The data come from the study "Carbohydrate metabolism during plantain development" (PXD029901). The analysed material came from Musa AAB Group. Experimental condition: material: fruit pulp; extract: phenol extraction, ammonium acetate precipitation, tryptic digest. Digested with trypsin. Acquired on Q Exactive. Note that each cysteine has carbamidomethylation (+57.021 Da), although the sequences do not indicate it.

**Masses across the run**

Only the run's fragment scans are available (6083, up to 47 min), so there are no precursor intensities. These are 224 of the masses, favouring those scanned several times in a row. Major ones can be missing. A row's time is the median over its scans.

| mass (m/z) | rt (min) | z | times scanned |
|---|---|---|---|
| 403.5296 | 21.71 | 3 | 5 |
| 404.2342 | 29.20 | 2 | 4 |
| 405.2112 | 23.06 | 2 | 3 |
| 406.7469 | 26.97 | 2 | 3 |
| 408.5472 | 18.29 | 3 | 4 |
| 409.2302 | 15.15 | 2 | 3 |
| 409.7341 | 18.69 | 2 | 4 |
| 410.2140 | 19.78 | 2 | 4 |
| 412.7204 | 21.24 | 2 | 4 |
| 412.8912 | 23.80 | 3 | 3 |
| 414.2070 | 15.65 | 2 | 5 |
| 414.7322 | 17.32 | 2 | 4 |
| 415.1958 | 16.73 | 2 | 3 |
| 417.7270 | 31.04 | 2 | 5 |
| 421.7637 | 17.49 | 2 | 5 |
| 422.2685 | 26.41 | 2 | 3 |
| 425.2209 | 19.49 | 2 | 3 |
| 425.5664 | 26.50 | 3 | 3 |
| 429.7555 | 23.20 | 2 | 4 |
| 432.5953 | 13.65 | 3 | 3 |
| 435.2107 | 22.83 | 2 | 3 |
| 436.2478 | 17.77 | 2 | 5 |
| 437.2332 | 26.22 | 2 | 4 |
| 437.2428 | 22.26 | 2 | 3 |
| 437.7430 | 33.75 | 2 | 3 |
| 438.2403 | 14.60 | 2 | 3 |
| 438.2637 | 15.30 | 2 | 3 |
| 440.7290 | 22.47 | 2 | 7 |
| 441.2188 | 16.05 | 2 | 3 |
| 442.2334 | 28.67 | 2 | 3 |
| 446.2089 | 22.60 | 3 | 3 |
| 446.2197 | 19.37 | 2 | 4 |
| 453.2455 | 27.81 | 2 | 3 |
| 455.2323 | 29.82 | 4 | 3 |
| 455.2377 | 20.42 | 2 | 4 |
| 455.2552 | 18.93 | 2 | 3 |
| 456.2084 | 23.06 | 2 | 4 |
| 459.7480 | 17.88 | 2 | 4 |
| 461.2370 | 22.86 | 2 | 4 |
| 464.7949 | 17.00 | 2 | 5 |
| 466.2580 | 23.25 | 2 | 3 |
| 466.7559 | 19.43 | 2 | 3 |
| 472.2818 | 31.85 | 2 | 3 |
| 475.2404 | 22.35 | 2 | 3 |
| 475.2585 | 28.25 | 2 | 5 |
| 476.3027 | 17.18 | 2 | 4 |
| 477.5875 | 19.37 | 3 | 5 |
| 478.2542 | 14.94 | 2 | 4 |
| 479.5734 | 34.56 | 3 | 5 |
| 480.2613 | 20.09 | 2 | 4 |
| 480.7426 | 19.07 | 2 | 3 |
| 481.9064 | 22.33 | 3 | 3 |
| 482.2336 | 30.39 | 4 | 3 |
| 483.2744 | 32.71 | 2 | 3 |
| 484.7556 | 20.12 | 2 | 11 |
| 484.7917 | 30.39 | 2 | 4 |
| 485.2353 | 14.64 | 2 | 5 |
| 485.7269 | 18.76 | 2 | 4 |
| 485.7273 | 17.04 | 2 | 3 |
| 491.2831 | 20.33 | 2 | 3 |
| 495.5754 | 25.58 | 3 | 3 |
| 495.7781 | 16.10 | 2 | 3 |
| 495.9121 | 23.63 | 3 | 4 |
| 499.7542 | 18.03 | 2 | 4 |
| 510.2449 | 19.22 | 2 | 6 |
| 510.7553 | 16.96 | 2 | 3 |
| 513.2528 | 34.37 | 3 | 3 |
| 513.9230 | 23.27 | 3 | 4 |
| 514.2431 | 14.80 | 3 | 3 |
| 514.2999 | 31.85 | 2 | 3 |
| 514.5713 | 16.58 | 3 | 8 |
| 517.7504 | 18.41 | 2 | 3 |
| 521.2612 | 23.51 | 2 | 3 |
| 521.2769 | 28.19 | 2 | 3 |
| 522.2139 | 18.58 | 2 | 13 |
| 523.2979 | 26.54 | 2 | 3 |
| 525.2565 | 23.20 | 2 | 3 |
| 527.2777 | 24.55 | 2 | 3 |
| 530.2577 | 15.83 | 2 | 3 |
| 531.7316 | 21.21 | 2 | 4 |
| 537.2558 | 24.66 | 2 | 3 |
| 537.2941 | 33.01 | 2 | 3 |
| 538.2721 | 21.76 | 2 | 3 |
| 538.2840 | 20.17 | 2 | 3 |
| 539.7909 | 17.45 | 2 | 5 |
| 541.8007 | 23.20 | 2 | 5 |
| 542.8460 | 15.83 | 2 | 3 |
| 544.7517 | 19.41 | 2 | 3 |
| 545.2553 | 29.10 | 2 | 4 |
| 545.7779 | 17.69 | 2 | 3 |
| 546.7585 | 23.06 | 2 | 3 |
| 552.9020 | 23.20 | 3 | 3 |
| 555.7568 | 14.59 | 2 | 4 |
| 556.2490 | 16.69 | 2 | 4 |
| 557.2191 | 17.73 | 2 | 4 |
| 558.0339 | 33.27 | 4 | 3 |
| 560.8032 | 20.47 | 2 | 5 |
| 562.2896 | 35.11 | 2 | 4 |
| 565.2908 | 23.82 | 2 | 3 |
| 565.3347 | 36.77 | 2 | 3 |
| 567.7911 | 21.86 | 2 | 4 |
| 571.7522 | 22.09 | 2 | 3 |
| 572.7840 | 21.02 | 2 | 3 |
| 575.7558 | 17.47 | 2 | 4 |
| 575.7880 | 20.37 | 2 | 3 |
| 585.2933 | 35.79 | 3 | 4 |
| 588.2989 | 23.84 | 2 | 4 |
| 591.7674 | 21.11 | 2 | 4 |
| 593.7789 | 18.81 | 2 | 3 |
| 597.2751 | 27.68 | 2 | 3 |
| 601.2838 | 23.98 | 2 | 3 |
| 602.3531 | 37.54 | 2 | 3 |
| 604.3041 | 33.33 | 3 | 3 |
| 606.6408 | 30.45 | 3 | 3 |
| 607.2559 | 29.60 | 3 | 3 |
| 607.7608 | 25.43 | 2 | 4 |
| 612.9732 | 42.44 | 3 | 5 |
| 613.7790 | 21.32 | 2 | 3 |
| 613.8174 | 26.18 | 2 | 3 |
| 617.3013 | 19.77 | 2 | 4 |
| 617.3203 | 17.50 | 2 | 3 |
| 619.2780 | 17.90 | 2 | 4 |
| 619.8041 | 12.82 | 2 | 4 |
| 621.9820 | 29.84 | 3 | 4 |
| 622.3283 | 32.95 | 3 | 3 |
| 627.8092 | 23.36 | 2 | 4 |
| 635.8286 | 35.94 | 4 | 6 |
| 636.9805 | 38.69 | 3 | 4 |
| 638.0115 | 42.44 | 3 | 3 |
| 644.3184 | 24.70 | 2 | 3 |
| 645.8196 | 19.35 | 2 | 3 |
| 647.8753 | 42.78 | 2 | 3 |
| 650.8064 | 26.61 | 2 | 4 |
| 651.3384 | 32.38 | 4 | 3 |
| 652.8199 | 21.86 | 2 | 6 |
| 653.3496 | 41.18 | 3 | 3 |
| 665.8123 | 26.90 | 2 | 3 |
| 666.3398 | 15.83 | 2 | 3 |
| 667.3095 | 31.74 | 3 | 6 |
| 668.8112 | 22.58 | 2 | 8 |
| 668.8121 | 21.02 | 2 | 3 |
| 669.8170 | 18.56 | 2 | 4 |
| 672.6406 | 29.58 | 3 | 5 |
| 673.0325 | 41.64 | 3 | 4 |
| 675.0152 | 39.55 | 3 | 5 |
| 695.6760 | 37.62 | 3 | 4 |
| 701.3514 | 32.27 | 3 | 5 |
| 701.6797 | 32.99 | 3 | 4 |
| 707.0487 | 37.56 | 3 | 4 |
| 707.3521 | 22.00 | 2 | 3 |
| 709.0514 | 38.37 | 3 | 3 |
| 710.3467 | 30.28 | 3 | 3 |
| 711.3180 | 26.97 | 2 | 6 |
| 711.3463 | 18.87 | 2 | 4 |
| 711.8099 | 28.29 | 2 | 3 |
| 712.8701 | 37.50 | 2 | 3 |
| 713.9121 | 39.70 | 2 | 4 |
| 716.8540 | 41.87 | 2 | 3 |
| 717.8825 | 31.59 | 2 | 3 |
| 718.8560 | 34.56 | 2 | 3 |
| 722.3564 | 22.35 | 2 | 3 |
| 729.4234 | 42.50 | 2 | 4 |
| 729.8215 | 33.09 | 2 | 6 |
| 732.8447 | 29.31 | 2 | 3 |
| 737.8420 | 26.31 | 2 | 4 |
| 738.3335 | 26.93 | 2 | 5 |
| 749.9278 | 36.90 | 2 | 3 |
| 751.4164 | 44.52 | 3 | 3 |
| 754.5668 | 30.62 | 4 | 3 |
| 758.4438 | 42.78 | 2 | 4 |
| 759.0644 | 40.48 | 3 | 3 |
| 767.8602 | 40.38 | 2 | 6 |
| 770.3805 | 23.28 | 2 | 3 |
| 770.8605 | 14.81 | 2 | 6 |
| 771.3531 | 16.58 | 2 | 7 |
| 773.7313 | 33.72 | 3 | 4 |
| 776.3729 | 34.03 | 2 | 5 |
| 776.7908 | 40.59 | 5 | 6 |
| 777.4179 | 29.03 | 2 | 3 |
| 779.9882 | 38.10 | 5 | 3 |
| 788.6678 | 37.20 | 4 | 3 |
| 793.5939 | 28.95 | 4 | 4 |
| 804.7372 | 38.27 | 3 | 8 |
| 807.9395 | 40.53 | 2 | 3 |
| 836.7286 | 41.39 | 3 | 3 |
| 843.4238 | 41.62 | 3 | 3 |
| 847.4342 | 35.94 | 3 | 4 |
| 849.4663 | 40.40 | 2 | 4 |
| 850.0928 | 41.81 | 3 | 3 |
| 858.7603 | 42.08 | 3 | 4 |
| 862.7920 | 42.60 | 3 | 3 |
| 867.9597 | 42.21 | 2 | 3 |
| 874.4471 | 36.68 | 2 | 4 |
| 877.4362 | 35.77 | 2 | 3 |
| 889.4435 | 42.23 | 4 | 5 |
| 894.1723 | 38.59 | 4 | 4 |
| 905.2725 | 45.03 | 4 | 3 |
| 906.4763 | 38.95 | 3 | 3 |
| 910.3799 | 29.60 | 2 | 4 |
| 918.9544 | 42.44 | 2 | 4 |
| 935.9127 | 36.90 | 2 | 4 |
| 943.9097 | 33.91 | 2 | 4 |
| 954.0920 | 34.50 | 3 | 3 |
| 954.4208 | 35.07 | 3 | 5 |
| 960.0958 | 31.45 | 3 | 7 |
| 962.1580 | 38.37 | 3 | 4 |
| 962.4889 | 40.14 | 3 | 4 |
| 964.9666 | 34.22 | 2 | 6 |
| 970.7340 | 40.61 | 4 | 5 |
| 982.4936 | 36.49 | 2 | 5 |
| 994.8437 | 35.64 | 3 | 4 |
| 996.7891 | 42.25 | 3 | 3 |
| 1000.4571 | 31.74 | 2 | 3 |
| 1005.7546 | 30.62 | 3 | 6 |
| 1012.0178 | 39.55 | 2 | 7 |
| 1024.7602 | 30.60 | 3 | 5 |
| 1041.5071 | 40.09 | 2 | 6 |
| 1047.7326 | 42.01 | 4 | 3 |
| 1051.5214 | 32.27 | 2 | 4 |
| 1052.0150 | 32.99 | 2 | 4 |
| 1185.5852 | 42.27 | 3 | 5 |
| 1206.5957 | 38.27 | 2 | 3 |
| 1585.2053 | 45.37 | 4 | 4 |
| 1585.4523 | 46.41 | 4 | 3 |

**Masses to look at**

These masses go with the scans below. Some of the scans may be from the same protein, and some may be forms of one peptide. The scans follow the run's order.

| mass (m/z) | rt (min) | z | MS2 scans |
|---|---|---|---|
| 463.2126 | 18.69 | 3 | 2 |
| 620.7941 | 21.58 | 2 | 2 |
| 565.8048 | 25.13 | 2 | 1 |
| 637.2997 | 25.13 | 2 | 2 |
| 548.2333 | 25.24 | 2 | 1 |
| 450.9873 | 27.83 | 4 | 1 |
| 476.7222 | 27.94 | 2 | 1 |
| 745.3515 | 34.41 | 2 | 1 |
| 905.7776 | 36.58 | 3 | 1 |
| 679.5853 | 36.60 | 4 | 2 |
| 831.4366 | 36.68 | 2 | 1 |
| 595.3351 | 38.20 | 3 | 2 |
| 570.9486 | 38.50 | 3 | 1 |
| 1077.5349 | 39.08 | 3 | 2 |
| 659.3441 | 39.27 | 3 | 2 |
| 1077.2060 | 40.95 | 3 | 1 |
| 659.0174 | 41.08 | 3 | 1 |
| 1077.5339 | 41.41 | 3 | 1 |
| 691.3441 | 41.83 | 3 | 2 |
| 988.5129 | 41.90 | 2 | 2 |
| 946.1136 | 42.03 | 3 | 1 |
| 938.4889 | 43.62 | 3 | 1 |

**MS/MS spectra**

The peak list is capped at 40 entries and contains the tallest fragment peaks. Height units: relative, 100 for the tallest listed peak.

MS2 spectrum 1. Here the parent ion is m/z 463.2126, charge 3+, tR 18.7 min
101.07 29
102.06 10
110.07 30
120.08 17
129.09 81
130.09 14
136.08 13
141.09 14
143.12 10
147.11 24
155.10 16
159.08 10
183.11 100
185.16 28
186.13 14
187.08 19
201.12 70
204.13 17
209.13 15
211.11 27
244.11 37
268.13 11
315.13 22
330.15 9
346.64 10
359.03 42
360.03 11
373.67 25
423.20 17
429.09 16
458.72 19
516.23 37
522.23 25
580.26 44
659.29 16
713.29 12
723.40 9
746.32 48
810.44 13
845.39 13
What it could be:
  EVGADAVSHGCTGK (confidence 99%)
Identified fragments: a1 at 102.06; immonium H at 110.07; y1-NH3 at 130.09; y1 at 147.11; int TG at 159.08; a2 at 201.12; y2 at 204.13; b2-H2O at 211.11; b3-H2O at 268.13; int GADA at 315.13; y6++ at 330.15; y7++ at 373.67; y8++ at 423.20; y9++ at 458.72; y10++ at 516.23; y5 at 522.23; y12++ at 580.26; y6 at 659.29; y7 at 746.32; y8 at 845.39

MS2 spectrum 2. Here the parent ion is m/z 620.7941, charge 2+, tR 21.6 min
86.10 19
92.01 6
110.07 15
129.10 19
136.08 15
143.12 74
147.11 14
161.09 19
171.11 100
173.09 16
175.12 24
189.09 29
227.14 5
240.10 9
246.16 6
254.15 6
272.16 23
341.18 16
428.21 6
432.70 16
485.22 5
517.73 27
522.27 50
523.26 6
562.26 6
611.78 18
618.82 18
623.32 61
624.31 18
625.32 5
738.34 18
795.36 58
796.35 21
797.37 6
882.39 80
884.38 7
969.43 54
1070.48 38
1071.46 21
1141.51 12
What it could be:
  VATSSGDTPSYR (confidence 99%)
Identified fragments: immonium Y at 136.08; a2 at 143.12; int TS-CO at 161.09; int AT at 173.09; y1 at 175.12; int TS at 189.09; b3-H2O at 254.15; b3 at 272.16; b4-H2O at 341.18; b5-H2O at 428.21; y8-H2O++ at 432.70; y9++ at 485.22; y4 at 522.27; y11-H2O++ at 562.26; prec-H2O++ at 611.78; y5 at 623.32; y6 at 738.34; y7 at 795.36; y8 at 882.39; y9 at 969.43; y10 at 1070.48; y11 at 1141.51

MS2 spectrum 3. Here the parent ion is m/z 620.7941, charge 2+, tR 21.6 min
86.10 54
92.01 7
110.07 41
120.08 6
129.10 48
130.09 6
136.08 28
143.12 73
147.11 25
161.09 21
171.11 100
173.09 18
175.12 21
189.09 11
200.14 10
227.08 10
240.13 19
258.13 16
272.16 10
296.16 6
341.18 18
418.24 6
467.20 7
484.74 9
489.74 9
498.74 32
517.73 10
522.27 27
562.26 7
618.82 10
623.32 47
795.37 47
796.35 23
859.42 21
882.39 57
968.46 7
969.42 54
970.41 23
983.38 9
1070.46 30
The same precursor as scan 2 and at about the same time. The peaks in common include that scan's b3, y1, y4, y5, y7, y8, y9 and y10.
What it could be:
  VATSSGDTPSYR (confidence 99%)
Identified fragments: immonium Y at 136.08; a2 at 143.12; int TS-CO at 161.09; int AT at 173.09; y1 at 175.12; int TS at 189.09; b3 at 272.16; b4-H2O at 341.18; y4 at 522.27; y11-H2O++ at 562.26; y5 at 623.32; y7 at 795.37; y8 at 882.39; y9 at 969.42; y10 at 1070.46

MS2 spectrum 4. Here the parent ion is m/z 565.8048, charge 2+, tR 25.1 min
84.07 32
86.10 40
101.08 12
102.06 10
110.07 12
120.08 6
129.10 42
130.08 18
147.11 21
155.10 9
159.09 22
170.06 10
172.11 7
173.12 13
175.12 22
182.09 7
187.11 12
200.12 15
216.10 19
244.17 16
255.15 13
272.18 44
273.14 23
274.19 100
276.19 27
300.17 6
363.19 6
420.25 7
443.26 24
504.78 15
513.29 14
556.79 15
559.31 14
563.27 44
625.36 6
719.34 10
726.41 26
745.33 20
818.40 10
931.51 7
What it could be: not identified

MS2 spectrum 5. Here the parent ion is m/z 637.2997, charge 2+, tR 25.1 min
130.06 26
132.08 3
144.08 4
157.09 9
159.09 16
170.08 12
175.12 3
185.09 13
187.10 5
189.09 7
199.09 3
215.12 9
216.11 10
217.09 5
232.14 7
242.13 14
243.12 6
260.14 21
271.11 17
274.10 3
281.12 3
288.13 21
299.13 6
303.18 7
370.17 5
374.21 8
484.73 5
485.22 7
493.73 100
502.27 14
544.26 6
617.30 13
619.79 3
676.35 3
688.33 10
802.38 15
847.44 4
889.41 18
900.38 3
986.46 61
What it could be:
  WTPSNADQAAGR (confidence 99%)
Identified fragments: immonium W at 159.09; y1 at 175.12; int PS at 185.09; y2 at 232.14; a2 at 260.14; int PSN-H2O at 281.12; b2 at 288.13; int PSN at 299.13; y3 at 303.18; int PSNA at 370.17; y4 at 374.21; y10-H2O++ at 484.73; y10-NH3++ at 485.22; y10++ at 493.73; y5 at 502.27; y11++ at 544.26; y6 at 617.30; y7 at 688.33; y8 at 802.38; y9 at 889.41; b8 at 900.38; y10 at 986.46

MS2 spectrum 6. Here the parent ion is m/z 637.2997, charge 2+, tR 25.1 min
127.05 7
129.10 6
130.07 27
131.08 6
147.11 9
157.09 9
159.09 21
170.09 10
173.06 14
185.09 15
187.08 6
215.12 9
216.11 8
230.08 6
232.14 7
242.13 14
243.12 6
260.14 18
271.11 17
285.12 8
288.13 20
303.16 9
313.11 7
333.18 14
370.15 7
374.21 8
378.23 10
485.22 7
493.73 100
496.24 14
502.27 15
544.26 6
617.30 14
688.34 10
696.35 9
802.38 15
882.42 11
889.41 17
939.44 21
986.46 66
The same precursor as scan 5 and at about the same time. Shared peaks include that scan's y5, y6, y7, y8, y9, y10, y10++ and y11++.
What it could be:
  WTPSNADQAAGR (confidence 99%)
Identified fragments: y2 at 232.14; a2 at 260.14; b2 at 288.13; y4 at 374.21; y10-NH3++ at 485.22; y10++ at 493.73; y5 at 502.27; y11++ at 544.26; y6 at 617.30; y7 at 688.34; y8 at 802.38; y9 at 889.41; y10 at 986.46

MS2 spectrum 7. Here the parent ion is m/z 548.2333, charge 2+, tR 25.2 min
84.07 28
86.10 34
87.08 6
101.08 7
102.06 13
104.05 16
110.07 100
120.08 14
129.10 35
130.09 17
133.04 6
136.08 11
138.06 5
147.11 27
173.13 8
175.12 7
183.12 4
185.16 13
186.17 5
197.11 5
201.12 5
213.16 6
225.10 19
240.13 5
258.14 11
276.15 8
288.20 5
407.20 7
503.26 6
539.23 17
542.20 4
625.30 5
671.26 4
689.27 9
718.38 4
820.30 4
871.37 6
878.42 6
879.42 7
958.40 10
What it could be:
  HSMDAFMEK (confidence 99%)
Identified fragments: immonium E at 102.06; immonium M at 104.05; immonium H at 110.07; immonium F at 120.08; y1-H2O at 129.10; y1-NH3 at 130.09; y1 at 147.11; b2 at 225.10; y2-H2O at 258.14; y2 at 276.15; y3 at 407.20; prec-H2O++ at 539.23; b5 at 542.20; y5 at 625.30; b6-H2O at 671.26; b6 at 689.27; b7 at 820.30; y7 at 871.37; y8 at 958.40

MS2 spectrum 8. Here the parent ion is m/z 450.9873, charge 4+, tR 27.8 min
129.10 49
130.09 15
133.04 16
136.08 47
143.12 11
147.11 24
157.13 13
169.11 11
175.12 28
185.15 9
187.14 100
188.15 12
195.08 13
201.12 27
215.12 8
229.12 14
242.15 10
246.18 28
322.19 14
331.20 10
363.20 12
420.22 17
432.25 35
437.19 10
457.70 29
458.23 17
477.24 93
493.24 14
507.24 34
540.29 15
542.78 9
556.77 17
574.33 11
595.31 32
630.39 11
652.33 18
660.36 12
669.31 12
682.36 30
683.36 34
What it could be: none found

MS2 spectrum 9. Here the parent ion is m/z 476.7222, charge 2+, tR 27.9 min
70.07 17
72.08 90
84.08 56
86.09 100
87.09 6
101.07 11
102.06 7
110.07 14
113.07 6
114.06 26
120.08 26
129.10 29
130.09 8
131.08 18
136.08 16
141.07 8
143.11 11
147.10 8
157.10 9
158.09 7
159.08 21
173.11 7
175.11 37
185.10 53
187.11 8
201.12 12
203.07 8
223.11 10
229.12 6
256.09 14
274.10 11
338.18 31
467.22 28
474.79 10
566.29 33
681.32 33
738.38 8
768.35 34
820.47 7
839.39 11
What it could be:
  (ac)-AASDVEYR (confidence 99%)
Identified fragments: immonium V at 72.08; immonium E at 102.06; b1 at 114.06; immonium Y at 136.08; a2 at 157.10; y1-NH3 at 158.09; int ASD-H2O at 256.09; int ASD at 274.10; y2 at 338.18; y3 at 467.22; y4 at 566.29; y5 at 681.32; y6 at 768.35; y7 at 839.39

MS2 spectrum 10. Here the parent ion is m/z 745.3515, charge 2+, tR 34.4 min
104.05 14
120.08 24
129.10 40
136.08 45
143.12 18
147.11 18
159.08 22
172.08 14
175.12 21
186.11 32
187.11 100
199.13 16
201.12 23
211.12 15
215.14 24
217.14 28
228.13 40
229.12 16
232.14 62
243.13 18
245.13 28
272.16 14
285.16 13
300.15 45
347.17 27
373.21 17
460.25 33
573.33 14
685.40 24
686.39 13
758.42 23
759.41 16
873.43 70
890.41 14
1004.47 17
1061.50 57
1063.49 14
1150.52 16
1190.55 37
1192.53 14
What it could be:
  DAIEGMN(deam)GQILDGR (confidence 95%)
Identified fragments: immonium M at 104.05; y1 at 175.12; y2 at 232.14; a3 at 272.16; b3 at 300.15; y3 at 347.17; y4 at 460.25; y5 at 573.33; y7 at 758.42; y8 at 873.43; y10 at 1061.50; y11 at 1190.55

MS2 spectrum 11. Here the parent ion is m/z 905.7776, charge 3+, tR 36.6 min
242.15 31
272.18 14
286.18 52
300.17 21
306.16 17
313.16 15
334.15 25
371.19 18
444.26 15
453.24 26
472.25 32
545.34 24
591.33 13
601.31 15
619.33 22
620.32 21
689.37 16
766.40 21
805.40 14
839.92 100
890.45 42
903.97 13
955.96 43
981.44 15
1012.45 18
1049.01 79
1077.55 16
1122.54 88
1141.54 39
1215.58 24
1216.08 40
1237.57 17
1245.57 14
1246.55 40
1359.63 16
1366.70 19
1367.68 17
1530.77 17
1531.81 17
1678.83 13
What it could be:
  TALWFWMTPQSPKPSCHDVITGR (confidence 90%)
Identified fragments: int LW-CO at 272.18; b3 at 286.18; int LW at 300.17; a4 at 444.26; b4 at 472.25; y5 at 545.34; a5 at 591.33; b5-H2O at 601.31; b5 at 619.33; b6 at 805.40; y15++ at 839.92; y16++ at 890.45; y17++ at 955.96; y18++ at 1049.01; y19++ at 1122.54; y10 at 1141.54; y20++ at 1215.58; y20++ M+1 at 1216.08; b10-NH3 at 1245.57; y12 at 1366.70; y15 at 1678.83

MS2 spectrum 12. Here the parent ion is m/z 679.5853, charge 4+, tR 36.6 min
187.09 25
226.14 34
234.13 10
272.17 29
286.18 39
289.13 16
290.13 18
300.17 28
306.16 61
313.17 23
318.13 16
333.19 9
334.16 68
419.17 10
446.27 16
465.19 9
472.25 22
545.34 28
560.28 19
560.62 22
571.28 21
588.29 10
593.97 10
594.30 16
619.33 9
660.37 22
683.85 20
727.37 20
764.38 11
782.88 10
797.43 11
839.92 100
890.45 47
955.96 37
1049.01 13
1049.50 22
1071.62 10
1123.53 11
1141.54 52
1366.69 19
The same neutral mass as scan 11, in a different charge state and at about the same time. Recurring here: that scan's b5, y5, y10, y12, y15++, y16++, y17++ and y18++.
What it could be:
  TALWFWMTPQSPKPSCHDVITGR (confidence 99%)
Identified fragments: int LW-CO at 272.17; b3 at 286.18; int WM-CO at 290.13; int LW at 300.17; int WF-CO at 306.16; int WM at 318.13; y3 at 333.19; int WF at 334.16; int WMT at 419.17; y4 at 446.27; int FWM at 465.19; b4 at 472.25; y5 at 545.34; y15+++ at 560.28; y15+++ M+1 at 560.62; y10++ at 571.28; y16+++ at 593.97; y16+++ M+1 at 594.30; b5 at 619.33; y6 at 660.37; y12++ at 683.85; y13++ at 727.37; y14-NH3++ at 782.88; y7 at 797.43; y15++ at 839.92; y16++ at 890.45; y17++ at 955.96; y18++ at 1049.01; y18++ M+1 at 1049.50; y10-H2O at 1123.53; y10 at 1141.54; y12 at 1366.69

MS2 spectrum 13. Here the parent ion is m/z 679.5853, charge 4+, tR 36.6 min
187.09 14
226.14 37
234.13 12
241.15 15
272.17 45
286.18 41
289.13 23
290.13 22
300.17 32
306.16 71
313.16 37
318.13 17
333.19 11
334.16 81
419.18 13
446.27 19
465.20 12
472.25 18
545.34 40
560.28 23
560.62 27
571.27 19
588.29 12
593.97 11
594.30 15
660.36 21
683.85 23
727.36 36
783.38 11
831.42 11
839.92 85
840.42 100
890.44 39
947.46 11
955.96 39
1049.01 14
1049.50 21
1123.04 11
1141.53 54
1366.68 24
The same precursor as scan 12 and at about the same time. The peaks in common include scan 12's y12++, y13++, y15++, y15+++, y16++, y16+++, y17++ and y18++.
What it could be:
  TALWFWMTPQSPKPSCHDVITGR (confidence 99%)
Identified fragments: int LW-CO at 272.17; b3 at 286.18; int WM-CO at 290.13; int LW at 300.17; int WF-CO at 306.16; int WM at 318.13; y3 at 333.19; int WF at 334.16; int WMT at 419.18; y4 at 446.27; int FWM at 465.20; b4 at 472.25; y5 at 545.34; y15+++ at 560.28; y15+++ M+1 at 560.62; y10++ at 571.27; y16+++ at 593.97; y16+++ M+1 at 594.30; y6 at 660.36; y12++ at 683.85; y13++ at 727.36; y15++ at 839.92; y15++ M+1 at 840.42; y16++ at 890.44; y17++ at 955.96; y18++ at 1049.01; y10 at 1141.53; y12 at 1366.68

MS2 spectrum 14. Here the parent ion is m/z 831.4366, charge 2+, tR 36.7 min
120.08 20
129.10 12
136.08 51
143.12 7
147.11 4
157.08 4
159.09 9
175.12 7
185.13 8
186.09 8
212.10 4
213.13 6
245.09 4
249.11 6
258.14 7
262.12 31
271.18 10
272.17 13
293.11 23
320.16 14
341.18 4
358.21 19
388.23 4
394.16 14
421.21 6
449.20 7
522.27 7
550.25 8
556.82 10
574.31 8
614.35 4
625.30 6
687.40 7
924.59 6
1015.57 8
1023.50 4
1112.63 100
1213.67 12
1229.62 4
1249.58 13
What it could be:
  GVYETPGGTILWAAAR (confidence 99%)
Identified fragments: a2 at 129.10; immonium Y at 136.08; immonium W at 159.09; y1 at 175.12; int PGG at 212.10; int YE at 293.11; b3 at 320.16; y4 at 388.23; int YET at 394.16; a4 at 421.21; b4 at 449.20; b5 at 550.25; y11++ at 556.82; y5 at 574.31; y6 at 687.40; y10 at 1015.57; y11 at 1112.63; y12 at 1213.67

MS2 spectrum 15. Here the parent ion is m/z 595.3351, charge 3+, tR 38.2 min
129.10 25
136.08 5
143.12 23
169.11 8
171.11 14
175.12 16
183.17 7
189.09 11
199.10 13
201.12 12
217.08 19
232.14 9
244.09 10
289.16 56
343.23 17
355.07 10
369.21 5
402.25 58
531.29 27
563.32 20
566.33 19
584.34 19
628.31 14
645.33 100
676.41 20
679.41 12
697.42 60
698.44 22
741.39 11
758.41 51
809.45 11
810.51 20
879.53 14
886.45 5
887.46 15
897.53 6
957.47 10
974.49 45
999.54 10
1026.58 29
What it could be:
  KLSPASLLSELNEIGGR (confidence 99%)
Identified fragments: int IG-CO at 143.12; int IG at 171.11; y1 at 175.12; int SE-CO at 189.09; int LS at 201.12; int SE at 217.08; y2 at 232.14; int NE at 244.09; y3 at 289.16; int LSPA at 369.21; y4 at 402.25; y5 at 531.29; b6-H2O at 566.33; b6 at 584.34; y6-NH3 at 628.31; y6 at 645.33; b7-H2O at 679.41; b7 at 697.42; y7-NH3 at 741.39; y7 at 758.41; b8 at 810.51; b9-H2O at 879.53; y8 at 887.46; b9 at 897.53; y9-NH3 at 957.47; y9 at 974.49; b10 at 1026.58

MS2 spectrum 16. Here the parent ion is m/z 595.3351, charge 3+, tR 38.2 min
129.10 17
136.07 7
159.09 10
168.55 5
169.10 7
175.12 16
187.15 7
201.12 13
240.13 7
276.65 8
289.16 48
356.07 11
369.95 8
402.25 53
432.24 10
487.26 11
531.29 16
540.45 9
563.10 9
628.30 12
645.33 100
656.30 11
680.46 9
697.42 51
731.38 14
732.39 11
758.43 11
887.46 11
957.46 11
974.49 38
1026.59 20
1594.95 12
The same precursor as scan 15 and at about the same time. Recurring here: that scan's y1, y3, y4, y5, y6, y7, y8 and y9.
What it could be:
  KLSPASLLSELNEIGGR (confidence 99%)
Identified fragments: int PA at 169.10; y1 at 175.12; int LS at 201.12; y3 at 289.16; y4 at 402.25; y5 at 531.29; y6-NH3 at 628.30; y6 at 645.33; b7 at 697.42; y7 at 758.43; y8 at 887.46; y9-NH3 at 957.46; y9 at 974.49; b10 at 1026.59

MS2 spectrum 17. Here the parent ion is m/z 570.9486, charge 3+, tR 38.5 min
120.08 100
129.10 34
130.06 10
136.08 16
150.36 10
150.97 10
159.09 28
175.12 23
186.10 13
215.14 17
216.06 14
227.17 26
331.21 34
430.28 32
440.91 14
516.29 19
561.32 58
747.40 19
What it could be:
  AKEPEFFDWMVGVR (confidence 90%)
Identified fragments: immonium F at 120.08; immonium W at 159.09; y1 at 175.12; y3 at 331.21; y4 at 430.28; y5 at 561.32; y6 at 747.40

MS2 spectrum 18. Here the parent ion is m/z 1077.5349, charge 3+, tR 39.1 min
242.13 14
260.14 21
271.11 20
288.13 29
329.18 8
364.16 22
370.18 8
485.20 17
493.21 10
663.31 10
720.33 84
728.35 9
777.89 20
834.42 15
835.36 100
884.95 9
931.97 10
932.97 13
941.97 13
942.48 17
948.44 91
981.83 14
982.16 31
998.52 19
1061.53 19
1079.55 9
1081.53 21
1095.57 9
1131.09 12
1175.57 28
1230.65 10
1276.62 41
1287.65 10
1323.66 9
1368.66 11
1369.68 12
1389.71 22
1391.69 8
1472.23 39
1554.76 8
What it could be:
  WTPSNADQAAGRLPGYGVITNIIN(deam)GGLECGK (confidence 90%)
Identified fragments: a2 at 260.14; b2 at 288.13; int ITN at 329.18; y3 at 364.16; int PSNAD at 485.20; y4 at 493.21; y6 at 663.31; y7 at 720.33; y8 at 835.36; y18++ at 931.97; y9 at 948.44; y29+++ at 981.83; y29+++ M+1 at 982.16; y10 at 1061.53; y11 at 1175.57; y12 at 1276.62; y25++ at 1287.65; b13 at 1368.66; b13 M+1 at 1369.68; y13 at 1389.71; y29++ at 1472.23

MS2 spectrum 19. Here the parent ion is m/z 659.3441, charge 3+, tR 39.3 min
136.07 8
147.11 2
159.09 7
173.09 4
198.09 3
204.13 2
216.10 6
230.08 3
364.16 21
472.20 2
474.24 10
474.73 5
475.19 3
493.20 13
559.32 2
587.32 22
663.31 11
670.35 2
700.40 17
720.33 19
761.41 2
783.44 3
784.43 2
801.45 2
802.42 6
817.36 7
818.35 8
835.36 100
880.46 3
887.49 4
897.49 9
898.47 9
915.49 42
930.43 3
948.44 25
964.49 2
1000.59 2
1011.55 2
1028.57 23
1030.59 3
Relative to scan 18, the neutral mass is about 1254.57 Da lighter. The peaks in common include that scan's y3, y4, y6, y7, y8 and y9.
What it could be:
  LPGYGVITNIIN(deam)GGLECGK (confidence 90%)
Identified fragments: immonium Y at 136.07; y1 at 147.11; int TN-H2O at 198.09; y2 at 204.13; int TN at 216.10; int N(deam)GG at 230.08; y3 at 364.16; int PGYGV at 474.24; y9++ at 474.73; y4-H2O at 475.19; y4 at 493.20; a6 at 559.32; b6 at 587.32; y6 at 663.31; b7 at 700.40; y7 at 720.33; b8-H2O at 783.44; b8 at 801.45; y8-H2O at 817.36; y8 at 835.36; a9 at 887.49; b9-H2O at 897.49; b9-NH3 at 898.47; b9 at 915.49; y9-H2O at 930.43; y9 at 948.44; b10-NH3 at 1011.55; b10 at 1028.57

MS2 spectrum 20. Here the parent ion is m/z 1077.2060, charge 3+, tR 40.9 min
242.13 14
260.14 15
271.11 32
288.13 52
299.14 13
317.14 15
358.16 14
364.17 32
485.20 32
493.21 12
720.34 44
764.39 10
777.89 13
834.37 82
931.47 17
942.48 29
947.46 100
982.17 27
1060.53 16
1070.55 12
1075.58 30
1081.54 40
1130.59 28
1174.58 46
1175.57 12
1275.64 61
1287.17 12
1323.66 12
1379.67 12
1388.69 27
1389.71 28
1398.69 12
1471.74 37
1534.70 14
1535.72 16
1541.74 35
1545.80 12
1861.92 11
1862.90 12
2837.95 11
Relative to scan 18, this peptide measures about 0.99 Da lighter. The peaks in common include that scan's b2, y3, y4 and y7. Shifted by that mass: scan 18's y8 to 834.37, y9 to 947.46, y10 to 1060.53, y11 to 1174.58, y12 to 1275.64.
What it could be:
  WTPSNADQAAGRLPGYGVITNIINGGLECGK (confidence 90%)
Identified fragments: a2 at 260.14; b2 at 288.13; int PSN at 299.14; y3 at 364.17; int PSNAD at 485.20; y4 at 493.21; y7 at 720.34; y15-NH3++ at 764.39; y8 at 834.37; y18++ at 931.47; y9 at 947.46; y10 at 1060.53; y11 at 1174.58; y12 at 1275.64; y25++ at 1287.17; y13 at 1388.69; y13 M+1 at 1389.71; y29++ at 1471.74; y18 at 1861.92

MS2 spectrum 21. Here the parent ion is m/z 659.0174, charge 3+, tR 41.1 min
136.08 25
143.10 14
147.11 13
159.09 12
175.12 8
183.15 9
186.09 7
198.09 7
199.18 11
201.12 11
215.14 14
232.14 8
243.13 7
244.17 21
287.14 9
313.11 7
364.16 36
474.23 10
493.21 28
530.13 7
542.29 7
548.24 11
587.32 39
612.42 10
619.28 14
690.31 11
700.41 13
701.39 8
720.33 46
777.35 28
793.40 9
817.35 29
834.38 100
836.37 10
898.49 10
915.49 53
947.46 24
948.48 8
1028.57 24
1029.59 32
Compared with scan 19, the neutral mass is about 0.98 Da lighter. Shared peaks include that scan's b6, b7, b9, b10, y1, y3, y4 and y7. Moved by the same mass, divided by the ion's charge: that scan's y8 to 834.38, y9 to 947.46, y9++ to 474.23.
What it could be:
  LPGYGVITNIINGGLECGK (confidence 99%)
Identified fragments: immonium Y at 136.08; y1 at 147.11; a2 at 183.15; int IT at 215.14; int LE at 243.13; y3 at 364.16; y9++ at 474.23; y4 at 493.21; b6 at 587.32; b7 at 700.41; y7 at 720.33; y8-NH3 at 817.35; y8 at 834.38; b9 at 915.49; y9 at 947.46; b10 at 1028.57

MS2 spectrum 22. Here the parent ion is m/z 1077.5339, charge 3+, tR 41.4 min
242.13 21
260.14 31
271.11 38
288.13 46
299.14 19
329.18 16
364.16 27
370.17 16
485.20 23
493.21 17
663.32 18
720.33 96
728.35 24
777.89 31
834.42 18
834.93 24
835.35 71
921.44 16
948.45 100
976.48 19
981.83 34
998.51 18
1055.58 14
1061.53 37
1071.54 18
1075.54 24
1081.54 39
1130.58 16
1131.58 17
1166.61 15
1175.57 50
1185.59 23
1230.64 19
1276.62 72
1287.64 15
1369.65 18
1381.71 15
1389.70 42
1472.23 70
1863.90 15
Same precursor as scan 18, but 2 min later. The peaks in common include scan 18's y9, y10, y11, y12, y13, y25++, y29++ and y29+++.
What it could be:
  WTPSNADQAAGRLPGYGVITNIIN(deam)GGLECGK (confidence 90%)
Identified fragments: a2 at 260.14; b2 at 288.13; int ITN at 329.18; y3 at 364.16; int PSNA at 370.17; int PSNAD at 485.20; y4 at 493.21; y6 at 663.32; y7 at 720.33; y8 at 835.35; b18++ at 921.44; y9 at 948.45; y29+++ at 981.83; y10 at 1061.53; prec-H2O+++ at 1071.54; y22++ at 1130.58; y11 at 1175.57; y12 at 1276.62; y25++ at 1287.64; y13 at 1389.70; y29++ at 1472.23

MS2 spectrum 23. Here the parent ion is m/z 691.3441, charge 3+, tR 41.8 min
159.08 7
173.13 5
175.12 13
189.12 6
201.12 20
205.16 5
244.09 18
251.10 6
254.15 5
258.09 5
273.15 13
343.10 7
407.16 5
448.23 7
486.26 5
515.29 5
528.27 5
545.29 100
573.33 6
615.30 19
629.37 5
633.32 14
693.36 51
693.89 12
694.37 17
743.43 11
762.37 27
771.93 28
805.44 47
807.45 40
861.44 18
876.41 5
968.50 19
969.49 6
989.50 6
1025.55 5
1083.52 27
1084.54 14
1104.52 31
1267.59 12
What it could be:
  DLKEEFVQDYIFPCLR (confidence 99%)
Identified fragments: y1 at 175.12; a2 at 201.12; int QD at 244.09; int PC at 258.09; y4++ at 273.15; int QDY at 407.16; y3 at 448.23; b4 at 486.26; y4-NH3 at 528.27; y4 at 545.29; b5 at 615.30; b6 at 762.37; y6 at 805.44; b7 at 861.44; y7 at 968.50; b8 at 989.50; y8 at 1083.52; b9 at 1104.52; b10 at 1267.59

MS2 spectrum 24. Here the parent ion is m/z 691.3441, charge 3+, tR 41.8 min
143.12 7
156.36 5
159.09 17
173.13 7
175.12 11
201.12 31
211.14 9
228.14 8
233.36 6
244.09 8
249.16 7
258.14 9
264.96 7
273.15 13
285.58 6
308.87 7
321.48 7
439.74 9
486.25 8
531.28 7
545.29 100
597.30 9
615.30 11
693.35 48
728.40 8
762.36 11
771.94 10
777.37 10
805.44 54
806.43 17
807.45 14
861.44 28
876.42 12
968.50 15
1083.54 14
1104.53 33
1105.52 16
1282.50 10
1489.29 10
The same precursor as scan 23 and at about the same time. The peaks in common include scan 23's b7, b9, y1, y4, y4++, y6, y7 and y8.
What it could be:
  DLKEEFVQDYIFPCLR (confidence 99%)
Identified fragments: y1 at 175.12; a2 at 201.12; int VQ at 228.14; int QD at 244.09; int KE at 258.14; y4++ at 273.15; b4 at 486.25; y4 at 545.29; y9-H2O++ at 597.30; b5 at 615.30; b6 at 762.36; y6 at 805.44; b7 at 861.44; y7 at 968.50; y8 at 1083.54; b9 at 1104.53

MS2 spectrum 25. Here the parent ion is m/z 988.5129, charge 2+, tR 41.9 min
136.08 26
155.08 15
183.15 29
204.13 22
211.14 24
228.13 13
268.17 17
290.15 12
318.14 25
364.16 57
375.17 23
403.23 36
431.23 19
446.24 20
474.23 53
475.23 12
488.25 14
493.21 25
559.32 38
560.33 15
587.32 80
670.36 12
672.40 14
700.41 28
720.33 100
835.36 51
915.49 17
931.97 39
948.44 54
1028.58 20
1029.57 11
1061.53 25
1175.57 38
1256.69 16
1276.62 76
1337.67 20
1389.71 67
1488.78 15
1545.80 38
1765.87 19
The same neutral mass as scan 19, at another charge, but 3 min later. The peaks in common include that scan's b9, b10, y2, y3, y4, y7, y8 and y9.
What it could be:
  LPGYGVITNIIN(deam)GGLECGK (confidence 99%)
Identified fragments: immonium Y at 136.08; int PG at 155.08; y2 at 204.13; int NI at 228.13; b3 at 268.17; int PGY at 318.14; y3 at 364.16; int PGYG at 375.17; a4 at 403.23; b4 at 431.23; int PGYGV at 474.23; b5 at 488.25; y4 at 493.21; b6 at 587.32; a7 at 672.40; b7 at 700.41; y7 at 720.33; y8 at 835.36; b9 at 915.49; y18++ at 931.97; y9 at 948.44; b10 at 1028.58; y10 at 1061.53; y11 at 1175.57; b12 at 1256.69; y12 at 1276.62; y13 at 1389.71; y14 at 1488.78; y15 at 1545.80; y17 at 1765.87

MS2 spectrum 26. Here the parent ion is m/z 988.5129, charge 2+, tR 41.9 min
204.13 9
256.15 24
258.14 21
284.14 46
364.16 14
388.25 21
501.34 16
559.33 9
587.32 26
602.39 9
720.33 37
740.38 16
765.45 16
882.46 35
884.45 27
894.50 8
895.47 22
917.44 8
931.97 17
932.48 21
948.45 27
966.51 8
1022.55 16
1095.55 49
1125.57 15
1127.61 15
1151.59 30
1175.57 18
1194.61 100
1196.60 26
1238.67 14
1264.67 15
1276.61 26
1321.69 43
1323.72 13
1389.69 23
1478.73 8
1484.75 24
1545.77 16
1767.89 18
Same precursor as scan 25 and at about the same time. The peaks in common include scan 25's y3, y7, y9, y11, y12, y13, y15 and y18++.
What it could be:
  LPGYGVITNIIN(deam)GGLECGK (confidence 98%)
Identified fragments: y2 at 204.13; y3 at 364.16; b6 at 587.32; y7 at 720.33; y18++ at 931.97; y9 at 948.45; y11 at 1175.57; b12-H2O at 1238.67; y12 at 1276.61; y13 at 1389.69; y15 at 1545.77

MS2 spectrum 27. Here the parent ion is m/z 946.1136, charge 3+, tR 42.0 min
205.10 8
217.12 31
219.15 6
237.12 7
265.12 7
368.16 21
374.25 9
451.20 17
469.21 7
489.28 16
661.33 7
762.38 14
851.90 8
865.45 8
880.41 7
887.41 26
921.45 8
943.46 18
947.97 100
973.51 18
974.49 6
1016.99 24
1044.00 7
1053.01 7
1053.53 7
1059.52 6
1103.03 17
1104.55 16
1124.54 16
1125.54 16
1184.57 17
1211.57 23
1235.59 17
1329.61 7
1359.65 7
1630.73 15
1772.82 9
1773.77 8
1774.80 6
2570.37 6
What it could be:
  GFYTYTAFIAAANSFSGFGTTGDDAKR (confidence 99%)
Identified fragments: b2 at 205.10; int YT-CO at 237.12; int YT at 265.12; b3 at 368.16; y3 at 374.25; b4-H2O at 451.20; b4 at 469.21; y4 at 489.28; y6 at 661.33; y7 at 762.38; y19++ at 943.46; y20++ at 1016.99; y21-NH3++ at 1044.00; y22++ at 1103.03; y11 at 1124.54; y11 M+1 at 1125.54; y23++ at 1184.57; y12 at 1211.57; y16 at 1630.73; y18 at 1772.82

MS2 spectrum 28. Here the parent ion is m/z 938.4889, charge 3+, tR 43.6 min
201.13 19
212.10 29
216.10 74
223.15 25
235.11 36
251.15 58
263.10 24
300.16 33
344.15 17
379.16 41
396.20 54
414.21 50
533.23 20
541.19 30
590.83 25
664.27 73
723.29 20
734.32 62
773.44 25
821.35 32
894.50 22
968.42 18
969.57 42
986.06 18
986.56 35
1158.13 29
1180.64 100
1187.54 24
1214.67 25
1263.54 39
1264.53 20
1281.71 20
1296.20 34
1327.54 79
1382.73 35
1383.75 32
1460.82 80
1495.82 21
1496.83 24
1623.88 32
What it could be:
  IADADGLEWFSIITTPNPVFTHLAGK (confidence 90%)
Identified fragments: b3 at 300.16; y11++ at 590.83; y7 at 773.44; y9 at 969.57; y11 at 1180.64; b11-H2O at 1187.54; y12 at 1281.71; y13 at 1382.73; y14 at 1495.82; y14 M+1 at 1496.83

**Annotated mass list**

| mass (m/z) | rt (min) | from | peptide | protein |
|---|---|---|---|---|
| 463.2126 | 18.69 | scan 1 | EVGADAVSHGCTGK | argininosuccinate synthase (A0A804I5U4) |
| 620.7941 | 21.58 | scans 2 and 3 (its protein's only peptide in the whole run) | VATSSGDTPSYR | (wild Malaysian banana) hypothetical protein (A0A804J1L6) (rests on one peptide) |
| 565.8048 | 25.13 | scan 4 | unknown | - |
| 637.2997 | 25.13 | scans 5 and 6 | WTPSNADQAAGR | chitinase (A0A9E7EDF6) |
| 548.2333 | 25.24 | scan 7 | HSMDAFMEK | argininosuccinate synthase (A0A804I5U4) |
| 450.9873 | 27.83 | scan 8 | unknown | - |
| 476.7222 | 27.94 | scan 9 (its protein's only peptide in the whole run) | (ac)-AASDVEYR | (wild Malaysian banana) hypothetical protein (A0A804K0X7) (rests on one peptide) |
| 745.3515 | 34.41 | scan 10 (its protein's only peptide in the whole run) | DAIEGMN(deam)GQILDGR | (wild Malaysian banana) hypothetical protein (A0A804K0X7) (rests on one peptide) |
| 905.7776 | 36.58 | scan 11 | TALWFWMTPQSPKPSCHDVITGR | chitinase (A0A9E7EDF6) |
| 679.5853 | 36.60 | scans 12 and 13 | TALWFWMTPQSPKPSCHDVITGR | chitinase (A0A9E7EDF6) |
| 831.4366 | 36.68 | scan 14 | GVYETPGGTILWAAAR | argininosuccinate synthase (A0A804I5U4) |
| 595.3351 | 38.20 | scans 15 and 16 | KLSPASLLSELNEIGGR | argininosuccinate synthase (A0A804I5U4) |
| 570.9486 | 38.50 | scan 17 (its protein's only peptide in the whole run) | AKEPEFFDWMVGVR | (wild Malaysian banana) hypothetical protein (A0A8D7A730) (rests on one peptide) |
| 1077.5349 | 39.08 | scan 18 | WTPSNADQAAGRLPGYGVITNIIN(deam)GGLECGK | chitinase (A0A9E7EDF6) |
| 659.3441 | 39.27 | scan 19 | LPGYGVITNIIN(deam)GGLECGK | chitinase (A0A9E7EDF6) |
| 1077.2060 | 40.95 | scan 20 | WTPSNADQAAGRLPGYGVITNIINGGLECGK | chitinase (A0A9E7EDF6) |
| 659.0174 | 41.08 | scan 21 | LPGYGVITNIINGGLECGK | chitinase (A0A9E7EDF6) |
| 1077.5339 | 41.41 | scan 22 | WTPSNADQAAGRLPGYGVITNIIN(deam)GGLECGK | chitinase (A0A9E7EDF6) |
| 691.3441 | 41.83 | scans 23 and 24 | DLKEEFVQDYIFPCLR | argininosuccinate synthase (A0A804I5U4) |
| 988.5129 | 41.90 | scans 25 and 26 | LPGYGVITNIIN(deam)GGLECGK | chitinase (A0A9E7EDF6) |
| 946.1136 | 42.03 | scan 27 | GFYTYTAFIAAANSFSGFGTTGDDAKR | chitinase (A0A9E7EDF6) |
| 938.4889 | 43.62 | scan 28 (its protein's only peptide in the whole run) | IADADGLEWFSIITTPNPVFTHLAGK | (wild Malaysian banana) hypothetical protein (A0A804KZ97) (rests on one peptide) |

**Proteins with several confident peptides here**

- Scans 1, 7, 14, 15, 16, 23 and 24: 5 peptides of argininosuccinate synthase (GSMUA_77580.1, A0A804I5U4, Musa acuminata). These scans cover residues 113-128, 158-171, 285-301, 321-336 and 373-381 of its 450 residues.
- Scans 5, 6, 11, 12, 13, 18, 19, 20, 21, 22, 25, 26 and 27: 5 peptides of chitinase (MUK42_36942, A0A9E7EDF6, Musa troglodytarum). These scans cover residues 153-179 and 279-332 of its 772 residues.
- Scans 9 and 10: 2 peptides of (wild Malaysian banana) hypothetical protein (GSMUA_26090.1, A0A804K0X7, Musa acuminata). These scans cover residues 2-9 and 64-77 of its 155 residues.